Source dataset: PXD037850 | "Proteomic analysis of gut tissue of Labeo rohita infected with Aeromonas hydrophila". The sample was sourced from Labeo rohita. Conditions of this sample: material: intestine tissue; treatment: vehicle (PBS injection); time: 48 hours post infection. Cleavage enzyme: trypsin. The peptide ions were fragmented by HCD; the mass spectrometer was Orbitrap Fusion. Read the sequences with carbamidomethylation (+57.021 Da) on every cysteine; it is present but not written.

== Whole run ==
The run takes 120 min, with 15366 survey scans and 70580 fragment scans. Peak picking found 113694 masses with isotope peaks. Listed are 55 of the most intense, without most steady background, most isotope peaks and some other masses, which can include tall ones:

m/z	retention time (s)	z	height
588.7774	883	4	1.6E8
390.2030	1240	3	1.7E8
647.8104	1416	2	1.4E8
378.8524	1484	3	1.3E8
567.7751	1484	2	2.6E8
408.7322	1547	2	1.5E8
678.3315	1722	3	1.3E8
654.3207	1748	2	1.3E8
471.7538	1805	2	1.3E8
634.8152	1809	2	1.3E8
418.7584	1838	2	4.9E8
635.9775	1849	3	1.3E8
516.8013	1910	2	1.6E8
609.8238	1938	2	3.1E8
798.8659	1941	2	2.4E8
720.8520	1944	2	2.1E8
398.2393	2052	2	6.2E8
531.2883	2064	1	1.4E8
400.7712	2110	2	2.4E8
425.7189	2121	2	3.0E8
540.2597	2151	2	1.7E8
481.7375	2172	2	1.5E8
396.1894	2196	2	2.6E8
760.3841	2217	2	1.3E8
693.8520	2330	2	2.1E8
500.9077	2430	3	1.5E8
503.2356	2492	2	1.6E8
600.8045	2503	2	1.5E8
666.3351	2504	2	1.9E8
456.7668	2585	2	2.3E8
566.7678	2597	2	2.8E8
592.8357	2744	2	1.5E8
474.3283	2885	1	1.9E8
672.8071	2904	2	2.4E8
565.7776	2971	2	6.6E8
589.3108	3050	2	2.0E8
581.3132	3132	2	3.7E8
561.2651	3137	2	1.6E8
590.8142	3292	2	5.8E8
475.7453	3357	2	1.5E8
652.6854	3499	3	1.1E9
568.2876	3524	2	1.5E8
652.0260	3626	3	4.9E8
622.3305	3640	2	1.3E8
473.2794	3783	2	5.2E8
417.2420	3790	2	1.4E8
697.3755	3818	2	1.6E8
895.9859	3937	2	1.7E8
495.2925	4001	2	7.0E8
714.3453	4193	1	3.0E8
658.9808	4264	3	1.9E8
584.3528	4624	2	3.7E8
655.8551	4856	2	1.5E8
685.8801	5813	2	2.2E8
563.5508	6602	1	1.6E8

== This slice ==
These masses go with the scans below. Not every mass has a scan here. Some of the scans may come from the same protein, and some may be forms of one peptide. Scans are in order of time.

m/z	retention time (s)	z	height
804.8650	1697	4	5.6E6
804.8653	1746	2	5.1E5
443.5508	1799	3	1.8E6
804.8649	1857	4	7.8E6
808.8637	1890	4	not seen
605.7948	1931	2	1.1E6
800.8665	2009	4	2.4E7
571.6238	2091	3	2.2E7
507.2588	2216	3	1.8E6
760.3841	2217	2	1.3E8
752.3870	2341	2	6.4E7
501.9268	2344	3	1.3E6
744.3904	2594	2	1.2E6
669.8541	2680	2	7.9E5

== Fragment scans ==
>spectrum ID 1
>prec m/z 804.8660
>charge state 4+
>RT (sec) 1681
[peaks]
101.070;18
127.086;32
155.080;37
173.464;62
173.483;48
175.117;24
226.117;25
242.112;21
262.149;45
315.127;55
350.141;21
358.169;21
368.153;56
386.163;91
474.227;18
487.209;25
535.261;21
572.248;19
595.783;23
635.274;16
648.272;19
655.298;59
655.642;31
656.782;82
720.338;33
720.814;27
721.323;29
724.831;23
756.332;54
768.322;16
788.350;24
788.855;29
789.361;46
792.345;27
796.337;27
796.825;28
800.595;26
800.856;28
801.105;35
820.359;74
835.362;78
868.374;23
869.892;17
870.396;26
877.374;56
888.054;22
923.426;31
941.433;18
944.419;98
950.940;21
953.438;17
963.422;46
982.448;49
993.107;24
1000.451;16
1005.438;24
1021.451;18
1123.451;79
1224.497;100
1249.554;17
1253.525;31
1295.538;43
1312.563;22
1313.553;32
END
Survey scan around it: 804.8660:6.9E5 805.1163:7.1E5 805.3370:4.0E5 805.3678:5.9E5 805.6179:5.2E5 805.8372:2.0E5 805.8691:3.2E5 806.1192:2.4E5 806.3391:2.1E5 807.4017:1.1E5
Assignment: GPSGSP[+15.9949]GPDGNKGEPGAVGAAGAP[+15.9949]GHQGAAGM[+15.9949]P[+15.9949]GER
Match probability: 0.35
Also possible: -
Peak labels: [(175.117, "y1"), (474.227, "y4"), (820.359, "y8"), (877.374, "y9"), (1005.438, "y10"), (1312.563, "y13"), (656.782, "y13²⁺"), (720.814, "y15²⁺"), (756.332, "y16²⁺"), (869.892, "y19²⁺"), (982.448, "y22²⁺"), (655.298, "y22³⁺"), (944.419, "y31³⁺"), (1021.451, "y34³⁺"), (155.080, "b2"), (242.112, "b3"), (386.163, "b5"), (768.322, "b9"), (1253.525, "b14"), (789.361, "b18²⁺"), (941.433, "y10-CH4SO"), (1295.538, "y13-NH3"), (648.272, "y13-NH3²⁺"), (368.153, "b5-H2O"), (635.274, "b8-H2O"), (1000.451, "b24-H2O²⁺"), (127.086, "a2"), (358.169, "a5"), (788.855, "precursor-CH4SO⁴⁺"), (800.595, "precursor-NH3⁴⁺"), (226.117, "int PGA"), (315.127, "int GSP[+15.9949]G"), (101.070, "imm(Q)"), (870.396, "y19²⁺ isotope")]

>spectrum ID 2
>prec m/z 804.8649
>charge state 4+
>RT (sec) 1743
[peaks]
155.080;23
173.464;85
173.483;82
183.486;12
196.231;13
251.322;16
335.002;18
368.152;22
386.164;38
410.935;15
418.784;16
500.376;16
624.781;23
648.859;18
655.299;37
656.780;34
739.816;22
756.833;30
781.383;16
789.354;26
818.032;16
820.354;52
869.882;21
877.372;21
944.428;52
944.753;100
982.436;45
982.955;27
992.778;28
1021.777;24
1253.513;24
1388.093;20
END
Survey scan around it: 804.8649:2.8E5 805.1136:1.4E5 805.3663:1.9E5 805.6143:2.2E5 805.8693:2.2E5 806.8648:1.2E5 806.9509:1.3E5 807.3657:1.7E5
Assignment: GPSGSP[+15.9949]GPDGNKGEPGAVGAAGAP[+15.9949]GHQGAAGM[+15.9949]P[+15.9949]GER
Match probability: 0.30
Also possible: -
Peak labels: [(820.354, "y8"), (877.372, "y9"), (656.780, "y13²⁺"), (869.882, "y19²⁺"), (982.436, "y22²⁺"), (655.299, "y22³⁺"), (944.428, "y31³⁺"), (155.080, "b2"), (386.164, "b5"), (1253.513, "b14"), (739.816, "b17²⁺"), (789.354, "b18²⁺"), (624.781, "y13-CH4SO²⁺"), (368.152, "b5-H2O")]

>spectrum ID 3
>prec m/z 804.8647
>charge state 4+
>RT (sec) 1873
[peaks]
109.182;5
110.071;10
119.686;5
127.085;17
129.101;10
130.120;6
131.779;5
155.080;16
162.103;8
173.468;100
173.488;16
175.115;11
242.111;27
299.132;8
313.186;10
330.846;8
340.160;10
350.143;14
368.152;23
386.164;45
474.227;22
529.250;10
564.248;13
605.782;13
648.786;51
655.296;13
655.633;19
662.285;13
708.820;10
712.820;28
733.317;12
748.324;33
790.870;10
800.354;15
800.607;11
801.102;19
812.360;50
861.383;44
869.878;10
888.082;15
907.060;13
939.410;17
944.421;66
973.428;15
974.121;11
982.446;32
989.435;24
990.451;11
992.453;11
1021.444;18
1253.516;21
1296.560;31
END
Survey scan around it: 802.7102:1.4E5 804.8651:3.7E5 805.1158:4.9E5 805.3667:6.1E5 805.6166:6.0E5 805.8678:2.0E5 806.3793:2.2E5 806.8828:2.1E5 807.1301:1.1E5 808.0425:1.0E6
Assignment: GPSGSP[+15.9949]GPDGNKGEP[+15.9949]GAVGAAGAP[+15.9949]GHQGAAGMP[+15.9949]GER
Match probability: 0.35
Also possible: -
Peak labels: [(175.115, "y1"), (474.227, "y4"), (662.285, "y6"), (733.317, "y7"), (861.383, "y9"), (989.435, "y10"), (1296.560, "y13"), (648.786, "y13²⁺"), (712.820, "y15²⁺"), (748.324, "y16²⁺"), (812.360, "y18²⁺"), (982.446, "y22²⁺"), (655.296, "y22³⁺"), (944.421, "y31³⁺"), (973.428, "y32³⁺"), (1021.444, "y34³⁺"), (155.080, "b2"), (242.111, "b3"), (299.132, "b4"), (386.164, "b5"), (1253.516, "b14"), (368.152, "b5-H2O"), (127.085, "a2"), (800.354, "precursor-H2O⁴⁺"), (800.607, "precursor-NH3⁴⁺"), (564.248, "int P[+15.9949]GHQGA"), (110.071, "imm(H)"), (655.633, "y22³⁺ isotope")]

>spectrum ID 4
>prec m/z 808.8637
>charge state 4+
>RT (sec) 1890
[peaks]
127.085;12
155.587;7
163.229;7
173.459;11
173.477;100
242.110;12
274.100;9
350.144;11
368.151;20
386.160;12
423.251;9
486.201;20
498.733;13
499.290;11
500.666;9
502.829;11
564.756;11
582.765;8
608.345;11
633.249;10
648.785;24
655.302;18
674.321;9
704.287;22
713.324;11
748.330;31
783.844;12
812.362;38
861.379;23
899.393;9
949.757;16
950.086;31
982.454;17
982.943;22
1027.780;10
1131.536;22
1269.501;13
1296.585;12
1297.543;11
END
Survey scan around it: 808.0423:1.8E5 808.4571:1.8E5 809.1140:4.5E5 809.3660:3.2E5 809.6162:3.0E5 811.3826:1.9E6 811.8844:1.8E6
Assignment: GPSGSP[+15.9949]GP[+15.9949]DGNKGEP[+15.9949]GAVGAAGAP[+15.9949]GHQGAAGMP[+15.9949]GER
Match probability: 0.30
Also possible: GPSGSP[+15.9949]GP[+15.9949]DGNKGEP[+15.9949]GAVGAAGAP[+15.9949]GHQGAAGM[+15.9949]PGER [0.05]
Too few site-determining ions to place the modification firmly.
Peak labels for the leading candidate: [(861.379, "y9"), (1296.585, "y13"), (648.785, "y13²⁺"), (748.330, "y16²⁺"), (783.844, "y17²⁺"), (812.362, "y18²⁺"), (982.454, "y22²⁺"), (655.302, "y22³⁺"), (949.757, "y31³⁺"), (242.110, "b3"), (386.160, "b5"), (1269.501, "b14"), (704.287, "y15-NH3²⁺"), (368.151, "b5-H2O"), (127.085, "a2"), (950.086, "y31³⁺ isotope")]

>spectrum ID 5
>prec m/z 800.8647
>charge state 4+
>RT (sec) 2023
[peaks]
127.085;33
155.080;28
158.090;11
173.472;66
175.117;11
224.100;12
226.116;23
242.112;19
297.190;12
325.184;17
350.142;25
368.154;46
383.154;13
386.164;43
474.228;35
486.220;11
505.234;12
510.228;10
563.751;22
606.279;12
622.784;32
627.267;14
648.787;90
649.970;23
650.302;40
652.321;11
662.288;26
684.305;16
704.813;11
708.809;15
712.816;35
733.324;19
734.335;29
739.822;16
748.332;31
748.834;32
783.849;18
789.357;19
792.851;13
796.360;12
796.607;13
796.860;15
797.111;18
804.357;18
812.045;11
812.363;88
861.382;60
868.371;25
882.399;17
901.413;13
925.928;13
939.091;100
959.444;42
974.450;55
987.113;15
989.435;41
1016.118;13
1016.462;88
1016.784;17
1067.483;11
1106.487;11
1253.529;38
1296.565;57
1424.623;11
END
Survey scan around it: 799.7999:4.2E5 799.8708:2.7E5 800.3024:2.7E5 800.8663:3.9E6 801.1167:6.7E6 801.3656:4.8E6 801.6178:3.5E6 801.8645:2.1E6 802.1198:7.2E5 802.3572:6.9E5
Assignment: GPSGSP[+15.9949]GPDGNKGEPGAVGAAGAP[+15.9949]GHQGAAGMP[+15.9949]GER
Match probability: 0.70
Also possible: -
Peak labels: [(175.117, "y1"), (474.228, "y4"), (662.288, "y6"), (733.324, "y7"), (804.357, "y8"), (861.382, "y9"), (989.435, "y10"), (563.751, "y11²⁺"), (1296.565, "y13"), (648.787, "y13²⁺"), (684.305, "y14²⁺"), (1424.623, "y15"), (712.816, "y15²⁺"), (748.332, "y16²⁺"), (783.849, "y17²⁺"), (812.363, "y18²⁺"), (925.928, "y21²⁺"), (974.450, "y22²⁺"), (649.970, "y22³⁺"), (882.399, "y29³⁺"), (901.413, "y30³⁺"), (939.091, "y31³⁺"), (987.113, "y33³⁺"), (1016.118, "y34³⁺"), (155.080, "b2"), (242.112, "b3"), (386.164, "b5"), (1253.529, "b14"), (627.267, "b14²⁺"), (739.822, "b17²⁺"), (789.357, "b18²⁺"), (1106.487, "b26²⁺"), (158.090, "y1-NH3"), (486.220, "y10-H2O²⁺"), (224.100, "b3-H2O"), (368.154, "b5-H2O"), (127.085, "a2"), (796.360, "precursor-H2O⁴⁺"), (796.607, "precursor-NH3⁴⁺"), (1067.483, "precursor³⁺"), (226.116, "int PGA"), (325.184, "int PGAV"), (383.154, "int P[+15.9949]GPD"), (650.302, "y22³⁺ isotope"), (748.834, "y16²⁺ isotope"), (796.860, "precursor-NH3⁴⁺ isotope"), (797.111, "precursor-NH3⁴⁺ 2nd isotope")]

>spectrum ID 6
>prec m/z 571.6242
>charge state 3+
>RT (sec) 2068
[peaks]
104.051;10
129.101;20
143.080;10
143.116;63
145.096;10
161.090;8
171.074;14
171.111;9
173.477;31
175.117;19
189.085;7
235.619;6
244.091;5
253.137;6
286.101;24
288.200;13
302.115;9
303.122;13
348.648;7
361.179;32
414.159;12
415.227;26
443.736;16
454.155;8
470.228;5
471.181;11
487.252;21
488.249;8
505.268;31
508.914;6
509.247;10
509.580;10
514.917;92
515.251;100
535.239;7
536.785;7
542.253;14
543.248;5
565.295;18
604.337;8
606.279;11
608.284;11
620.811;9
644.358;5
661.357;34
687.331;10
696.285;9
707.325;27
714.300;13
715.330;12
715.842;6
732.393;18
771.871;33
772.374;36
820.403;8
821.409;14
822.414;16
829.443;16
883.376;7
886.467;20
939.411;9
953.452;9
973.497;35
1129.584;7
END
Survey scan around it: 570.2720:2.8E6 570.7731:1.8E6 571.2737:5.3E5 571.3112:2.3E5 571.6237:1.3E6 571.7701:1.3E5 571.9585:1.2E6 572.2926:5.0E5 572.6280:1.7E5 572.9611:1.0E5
Assignment: unidentified

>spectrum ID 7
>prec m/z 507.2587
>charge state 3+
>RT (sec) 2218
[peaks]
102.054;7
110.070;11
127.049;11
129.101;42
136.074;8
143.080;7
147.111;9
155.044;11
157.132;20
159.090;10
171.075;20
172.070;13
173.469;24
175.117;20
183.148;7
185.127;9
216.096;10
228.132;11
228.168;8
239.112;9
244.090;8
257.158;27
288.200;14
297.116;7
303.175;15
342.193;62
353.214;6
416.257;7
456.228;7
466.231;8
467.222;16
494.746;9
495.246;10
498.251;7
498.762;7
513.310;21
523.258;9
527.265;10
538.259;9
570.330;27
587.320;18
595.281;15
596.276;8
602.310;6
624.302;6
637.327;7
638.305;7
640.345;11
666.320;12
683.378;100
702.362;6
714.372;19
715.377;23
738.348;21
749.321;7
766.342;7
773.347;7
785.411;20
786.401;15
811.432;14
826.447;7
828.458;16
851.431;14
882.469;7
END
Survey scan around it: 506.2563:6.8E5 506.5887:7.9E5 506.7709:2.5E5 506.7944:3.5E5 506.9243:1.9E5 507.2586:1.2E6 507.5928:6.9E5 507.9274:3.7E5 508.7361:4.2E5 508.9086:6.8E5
Assignment: GNP[+15.9949]GPAGAAGAP[+15.9949]GPIGAR
Match probability: 0.65
Also possible: -
Peak labels: [(175.117, "y1"), (303.175, "y3"), (416.257, "y4"), (513.310, "y5"), (257.158, "y5²⁺"), (570.330, "y6"), (683.378, "y7"), (342.193, "y7²⁺"), (811.432, "y9"), (882.469, "y10"), (172.070, "b2"), (766.342, "b10"), (155.044, "b2-NH3"), (749.321, "b10-NH3"), (738.348, "a10"), (467.222, "int P[+15.9949]GPAGA")]

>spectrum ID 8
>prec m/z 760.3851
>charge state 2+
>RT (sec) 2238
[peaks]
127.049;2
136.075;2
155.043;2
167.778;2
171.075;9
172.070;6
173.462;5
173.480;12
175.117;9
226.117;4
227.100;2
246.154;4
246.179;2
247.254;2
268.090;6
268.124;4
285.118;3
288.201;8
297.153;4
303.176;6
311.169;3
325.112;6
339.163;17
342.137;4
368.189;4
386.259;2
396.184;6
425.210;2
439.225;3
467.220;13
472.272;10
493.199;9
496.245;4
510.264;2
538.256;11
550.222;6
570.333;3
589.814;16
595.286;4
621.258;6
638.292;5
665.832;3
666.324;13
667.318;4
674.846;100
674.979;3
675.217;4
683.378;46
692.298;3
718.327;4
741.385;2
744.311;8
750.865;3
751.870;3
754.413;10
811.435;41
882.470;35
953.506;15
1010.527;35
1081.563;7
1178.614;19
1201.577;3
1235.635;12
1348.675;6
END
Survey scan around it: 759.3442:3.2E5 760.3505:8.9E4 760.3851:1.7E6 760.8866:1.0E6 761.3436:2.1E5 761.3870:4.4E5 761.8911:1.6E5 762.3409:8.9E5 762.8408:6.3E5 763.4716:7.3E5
Assignment: GNP[+15.9949]GPAGAAGAP[+15.9949]GPIGAR
Match probability: 0.90
Also possible: -
Peak labels: [(175.117, "y1"), (246.154, "y2"), (303.176, "y3"), (570.333, "y6"), (683.378, "y7"), (754.413, "y8"), (811.435, "y9"), (882.470, "y10"), (953.506, "y11"), (1010.527, "y12"), (1081.563, "y13"), (1178.614, "y14"), (589.814, "y14²⁺"), (1235.635, "y15"), (1348.675, "y16"), (674.846, "y16²⁺"), (172.070, "b2"), (285.118, "b3"), (342.137, "b4"), (155.043, "b2-NH3"), (268.090, "b3-NH3"), (325.112, "b4-NH3"), (493.199, "b6-NH3"), (550.222, "b7-NH3"), (621.258, "b8-NH3"), (692.298, "b9-NH3"), (751.870, "precursor-NH3²⁺"), (171.075, "int P[+15.9949]G"), (226.117, "int GPA"), (297.153, "int PAGA"), (339.163, "int P[+15.9949]GPA"), (368.189, "int PAGAA"), (396.184, "int P[+15.9949]GPAG"), (425.210, "int PAGAAG"), (467.220, "int P[+15.9949]GPAGA")]

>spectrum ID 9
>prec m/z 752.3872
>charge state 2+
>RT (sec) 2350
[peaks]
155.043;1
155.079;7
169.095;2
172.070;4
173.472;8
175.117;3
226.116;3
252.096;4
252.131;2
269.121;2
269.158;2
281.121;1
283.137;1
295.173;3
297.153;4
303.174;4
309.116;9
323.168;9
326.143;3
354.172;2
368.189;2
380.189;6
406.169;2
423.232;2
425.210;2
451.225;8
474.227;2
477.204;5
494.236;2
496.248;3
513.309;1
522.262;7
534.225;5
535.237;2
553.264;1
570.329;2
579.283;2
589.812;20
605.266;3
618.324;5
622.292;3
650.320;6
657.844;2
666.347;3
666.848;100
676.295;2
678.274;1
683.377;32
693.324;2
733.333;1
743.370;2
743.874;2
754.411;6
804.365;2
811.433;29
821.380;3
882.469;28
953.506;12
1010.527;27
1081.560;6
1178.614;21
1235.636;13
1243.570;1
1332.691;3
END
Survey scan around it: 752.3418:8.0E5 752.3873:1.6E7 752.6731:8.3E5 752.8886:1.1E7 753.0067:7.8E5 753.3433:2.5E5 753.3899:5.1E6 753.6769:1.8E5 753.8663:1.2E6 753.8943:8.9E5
Against scan 8, the neutral mass is about 16.00 Da lighter. The peaks in common include that scan's y9, y10, y11, y12, y13, y14, y14²⁺ and y15. Moved by the same mass, divided by the ion's charge: scan 8's b3 to 269.121, b4 to 326.143, y16 to 1332.691, y16²⁺ to 666.848.
Assignment: GNPGPAGAAGAP[+15.9949]GPIGAR
Match probability: 0.90
Also possible: -
Peak labels: [(175.117, "y1"), (303.174, "y3"), (513.309, "y5"), (570.329, "y6"), (683.377, "y7"), (754.411, "y8"), (811.433, "y9"), (882.469, "y10"), (953.506, "y11"), (1010.527, "y12"), (1081.560, "y13"), (1178.614, "y14"), (589.812, "y14²⁺"), (1235.636, "y15"), (618.324, "y15²⁺"), (1332.691, "y16"), (666.848, "y16²⁺"), (172.070, "b2"), (269.121, "b3"), (326.143, "b4"), (622.292, "b8"), (693.324, "b9"), (821.380, "b11"), (666.347, "y7-NH3"), (155.043, "b2-NH3"), (252.096, "b3-NH3"), (309.116, "b4-NH3"), (406.169, "b5-NH3"), (477.204, "b6-NH3"), (534.225, "b7-NH3"), (605.266, "b8-NH3"), (676.295, "b9-NH3"), (743.370, "precursor-H2O²⁺"), (155.079, "int PG"), (169.095, "int PA"), (226.116, "int GPA"), (252.131, "int PGP"), (283.137, "int GPAG"), (297.153, "int PAGA"), (323.168, "int PGPA"), (368.189, "int PAGAA"), (380.189, "int PGPAG"), (425.210, "int PAGAAG"), (451.225, "int PGPAGA"), (743.874, "precursor-H2O²⁺ isotope")]

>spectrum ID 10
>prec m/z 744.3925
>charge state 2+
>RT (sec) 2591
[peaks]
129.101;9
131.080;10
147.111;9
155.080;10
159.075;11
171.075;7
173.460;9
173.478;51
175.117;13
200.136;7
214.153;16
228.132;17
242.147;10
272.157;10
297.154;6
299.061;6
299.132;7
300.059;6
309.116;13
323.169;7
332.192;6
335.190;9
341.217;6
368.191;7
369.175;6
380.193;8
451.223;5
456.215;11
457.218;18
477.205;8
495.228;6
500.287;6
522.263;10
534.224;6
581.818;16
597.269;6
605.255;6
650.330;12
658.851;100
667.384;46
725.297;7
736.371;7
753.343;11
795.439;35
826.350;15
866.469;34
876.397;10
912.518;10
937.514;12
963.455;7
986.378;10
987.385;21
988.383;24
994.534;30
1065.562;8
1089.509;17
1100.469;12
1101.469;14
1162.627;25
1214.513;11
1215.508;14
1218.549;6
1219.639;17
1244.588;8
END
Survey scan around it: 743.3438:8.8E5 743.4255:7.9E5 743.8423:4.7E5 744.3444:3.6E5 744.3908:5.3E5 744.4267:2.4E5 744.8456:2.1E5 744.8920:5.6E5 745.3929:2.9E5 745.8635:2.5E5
Compared with scan 9, this peptide measures about 15.99 Da lighter. Recurring here: scan 9's y1. Shifted by that mass: scan 9's y7 to 667.384, y9 to 795.439, y10 to 866.469, y11 to 937.514, y12 to 994.534.
Assignment: GNPGPAGAAGAPGPIGAR
Match probability: 0.98
Also possible: -
Peak labels: [(175.117, "y1"), (667.384, "y7"), (795.439, "y9"), (866.469, "y10"), (937.514, "y11"), (994.534, "y12"), (1065.562, "y13"), (1162.627, "y14"), (581.818, "y14²⁺"), (1219.639, "y15"), (658.851, "y16²⁺"), (650.330, "y16-NH3²⁺"), (309.116, "b4-NH3"), (477.205, "b6-NH3"), (534.224, "b7-NH3"), (605.255, "b8-NH3"), (155.080, "int PG"), (242.147, "int IGA"), (297.154, "int PAGA"), (323.169, "int PGPA"), (368.191, "int PAGAA"), (451.223, "int PGPAGA")]
Further peaks fit a co-eluting peptide: SAINLCTETCTSK [z=2] - y1 147.111, b2 159.075, b3 272.157, y3 335.190, y7 826.350, y8 986.378

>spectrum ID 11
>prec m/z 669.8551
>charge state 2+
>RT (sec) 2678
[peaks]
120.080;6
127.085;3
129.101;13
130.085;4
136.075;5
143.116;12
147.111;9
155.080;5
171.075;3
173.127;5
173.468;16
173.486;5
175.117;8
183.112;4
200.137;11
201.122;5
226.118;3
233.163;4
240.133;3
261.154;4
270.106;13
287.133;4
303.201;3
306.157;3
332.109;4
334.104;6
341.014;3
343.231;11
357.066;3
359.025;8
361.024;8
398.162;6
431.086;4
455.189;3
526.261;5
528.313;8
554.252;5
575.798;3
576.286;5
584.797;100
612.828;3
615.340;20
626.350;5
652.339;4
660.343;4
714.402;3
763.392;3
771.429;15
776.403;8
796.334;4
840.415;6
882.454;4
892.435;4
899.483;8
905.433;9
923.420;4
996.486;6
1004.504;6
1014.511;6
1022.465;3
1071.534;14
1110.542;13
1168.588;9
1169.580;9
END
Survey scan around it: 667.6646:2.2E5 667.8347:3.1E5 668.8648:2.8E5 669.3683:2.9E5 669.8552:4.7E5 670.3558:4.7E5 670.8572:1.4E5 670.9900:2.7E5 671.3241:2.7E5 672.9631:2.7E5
Assignment: GIPGDQGVSGPAGVK
Match probability: 0.99
Also possible: -
Peak labels: [(147.111, "y1"), (303.201, "y3"), (528.313, "y6"), (615.340, "y7"), (714.402, "y8"), (771.429, "y9"), (899.483, "y10"), (1014.511, "y11"), (1071.534, "y12"), (1168.588, "y13"), (584.797, "y13²⁺"), (129.101, "y1-H2O"), (130.085, "y1-NH3"), (882.454, "y10-NH3"), (576.286, "y13-NH3²⁺"), (143.116, "a2"), (127.085, "int PG-CO"), (155.080, "int PG"), (226.118, "int GPA"), (270.106, "int PGD"), (398.162, "int PGDQ"), (554.252, "int PGDQGV")]

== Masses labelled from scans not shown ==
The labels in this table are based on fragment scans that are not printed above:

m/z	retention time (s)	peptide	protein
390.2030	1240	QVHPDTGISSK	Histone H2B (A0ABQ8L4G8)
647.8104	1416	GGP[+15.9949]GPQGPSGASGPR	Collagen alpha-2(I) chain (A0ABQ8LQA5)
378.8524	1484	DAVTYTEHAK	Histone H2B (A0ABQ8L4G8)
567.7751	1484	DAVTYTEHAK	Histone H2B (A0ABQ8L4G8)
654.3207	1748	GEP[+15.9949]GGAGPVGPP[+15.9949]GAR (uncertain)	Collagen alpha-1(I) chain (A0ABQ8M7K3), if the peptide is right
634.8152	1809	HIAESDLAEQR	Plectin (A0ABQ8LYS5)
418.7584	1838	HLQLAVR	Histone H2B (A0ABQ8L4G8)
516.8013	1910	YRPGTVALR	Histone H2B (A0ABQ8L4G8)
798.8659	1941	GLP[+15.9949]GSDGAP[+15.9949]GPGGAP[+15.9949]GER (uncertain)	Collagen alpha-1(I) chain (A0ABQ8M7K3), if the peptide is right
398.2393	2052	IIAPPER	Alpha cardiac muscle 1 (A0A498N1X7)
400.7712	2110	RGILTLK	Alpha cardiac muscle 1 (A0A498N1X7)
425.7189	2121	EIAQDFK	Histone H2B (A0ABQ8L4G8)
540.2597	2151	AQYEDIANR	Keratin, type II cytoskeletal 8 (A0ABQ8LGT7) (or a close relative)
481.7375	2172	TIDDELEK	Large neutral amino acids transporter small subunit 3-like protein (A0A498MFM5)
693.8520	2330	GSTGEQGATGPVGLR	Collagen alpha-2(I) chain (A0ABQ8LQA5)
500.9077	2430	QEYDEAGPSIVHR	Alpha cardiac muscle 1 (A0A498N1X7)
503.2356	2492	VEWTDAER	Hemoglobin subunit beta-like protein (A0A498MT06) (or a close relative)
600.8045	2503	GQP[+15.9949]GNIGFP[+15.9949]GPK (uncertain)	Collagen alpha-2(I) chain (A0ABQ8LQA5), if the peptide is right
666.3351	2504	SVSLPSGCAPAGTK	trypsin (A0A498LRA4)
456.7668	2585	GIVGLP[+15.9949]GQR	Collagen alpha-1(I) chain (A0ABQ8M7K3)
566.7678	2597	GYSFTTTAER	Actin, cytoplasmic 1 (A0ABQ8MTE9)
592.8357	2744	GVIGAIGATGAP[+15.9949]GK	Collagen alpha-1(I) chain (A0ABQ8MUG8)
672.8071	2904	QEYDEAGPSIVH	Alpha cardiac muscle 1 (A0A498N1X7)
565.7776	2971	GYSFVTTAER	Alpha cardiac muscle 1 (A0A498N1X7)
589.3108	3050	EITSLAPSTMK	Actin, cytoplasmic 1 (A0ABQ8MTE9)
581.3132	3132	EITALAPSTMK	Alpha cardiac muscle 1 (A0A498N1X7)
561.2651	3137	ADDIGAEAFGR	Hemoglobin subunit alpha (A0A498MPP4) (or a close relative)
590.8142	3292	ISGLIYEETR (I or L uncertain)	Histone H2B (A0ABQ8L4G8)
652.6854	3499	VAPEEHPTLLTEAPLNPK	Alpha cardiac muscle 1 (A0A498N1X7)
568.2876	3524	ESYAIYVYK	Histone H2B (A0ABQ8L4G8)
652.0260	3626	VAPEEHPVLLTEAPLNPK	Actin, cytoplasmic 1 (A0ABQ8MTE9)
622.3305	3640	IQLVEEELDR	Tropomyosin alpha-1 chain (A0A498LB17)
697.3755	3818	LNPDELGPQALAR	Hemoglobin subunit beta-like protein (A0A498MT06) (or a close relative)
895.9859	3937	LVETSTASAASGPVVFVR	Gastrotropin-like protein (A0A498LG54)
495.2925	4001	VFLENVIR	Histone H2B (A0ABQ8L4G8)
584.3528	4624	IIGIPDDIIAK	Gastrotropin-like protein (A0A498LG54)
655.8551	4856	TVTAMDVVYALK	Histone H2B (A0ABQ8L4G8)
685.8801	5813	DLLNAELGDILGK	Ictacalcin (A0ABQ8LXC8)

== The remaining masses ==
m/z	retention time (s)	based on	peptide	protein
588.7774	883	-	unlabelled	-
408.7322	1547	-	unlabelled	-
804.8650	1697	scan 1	GPSGSP[+15.9949]GPDGNKGEPGAVGAAGAP[+15.9949]GHQGAAGM[+15.9949]P[+15.9949]GER (only a guess)	Collagen alpha-2(I) chain (A0ABQ8LQA5), if the peptide is right
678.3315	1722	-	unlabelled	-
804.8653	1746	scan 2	GPSGSP[+15.9949]GPDGNKGEPGAVGAAGAP[+15.9949]GHQGAAGM[+15.9949]P[+15.9949]GER (only a guess)	Collagen alpha-2(I) chain (A0ABQ8LQA5), if the peptide is right
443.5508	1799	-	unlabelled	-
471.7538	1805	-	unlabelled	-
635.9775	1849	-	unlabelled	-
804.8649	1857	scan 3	GPSGSP[+15.9949]GPDGNKGEP[+15.9949]GAVGAAGAP[+15.9949]GHQGAAGMP[+15.9949]GER (only a guess)	Collagen alpha-2(I) chain (A0ABQ8LQA5), if the peptide is right
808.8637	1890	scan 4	GPSGSP[+15.9949]GP[+15.9949]DGNKGEP[+15.9949]GAVGAAGAP[+15.9949]GHQGAAGMP[+15.9949]GER (only a guess)	Collagen alpha-2(I) chain (A0ABQ8LQA5), if the peptide is right
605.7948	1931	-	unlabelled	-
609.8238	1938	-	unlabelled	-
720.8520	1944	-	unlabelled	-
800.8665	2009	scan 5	GPSGSP[+15.9949]GPDGNKGEPGAVGAAGAP[+15.9949]GHQGAAGMP[+15.9949]GER (uncertain)	Collagen alpha-2(I) chain (A0ABQ8LQA5), if the peptide is right
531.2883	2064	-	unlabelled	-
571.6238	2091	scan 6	unlabelled	-
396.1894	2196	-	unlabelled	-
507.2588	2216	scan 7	GNP[+15.9949]GPAGAAGAP[+15.9949]GPIGAR (uncertain)	Collagen alpha-2(I) chain (A0ABQ8LQA5), if the peptide is right
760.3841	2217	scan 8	GNP[+15.9949]GPAGAAGAP[+15.9949]GPIGAR	Collagen alpha-2(I) chain (A0ABQ8LQA5)
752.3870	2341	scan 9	GNPGPAGAAGAP[+15.9949]GPIGAR	Collagen alpha-2(I) chain (A0ABQ8LQA5)
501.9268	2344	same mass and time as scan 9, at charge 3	GNPGPAGAAGAP[+15.9949]GPIGAR	Collagen alpha-2(I) chain (A0ABQ8LQA5)
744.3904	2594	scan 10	GNPGPAGAAGAPGPIGAR	Collagen alpha-2(I) chain (A0ABQ8LQA5)
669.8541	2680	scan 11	GIPGDQGVSGPAGVK	Collagen alpha-2(I) chain (A0ABQ8LQA5)
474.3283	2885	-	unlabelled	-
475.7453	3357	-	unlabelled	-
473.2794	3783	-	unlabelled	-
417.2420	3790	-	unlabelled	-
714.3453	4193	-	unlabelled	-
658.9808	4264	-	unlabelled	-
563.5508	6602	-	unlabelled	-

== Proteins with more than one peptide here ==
- Scans 8, 9, 10 and 11: 2 peptides of Collagen alpha-2(I) chain (H4Q32_006144, A0ABQ8LQA5). These scans cover residues 569-583 and 587-604 of its 1357 residues. Scans 1, 2, 3, 4, 5 and 7 may belong here too.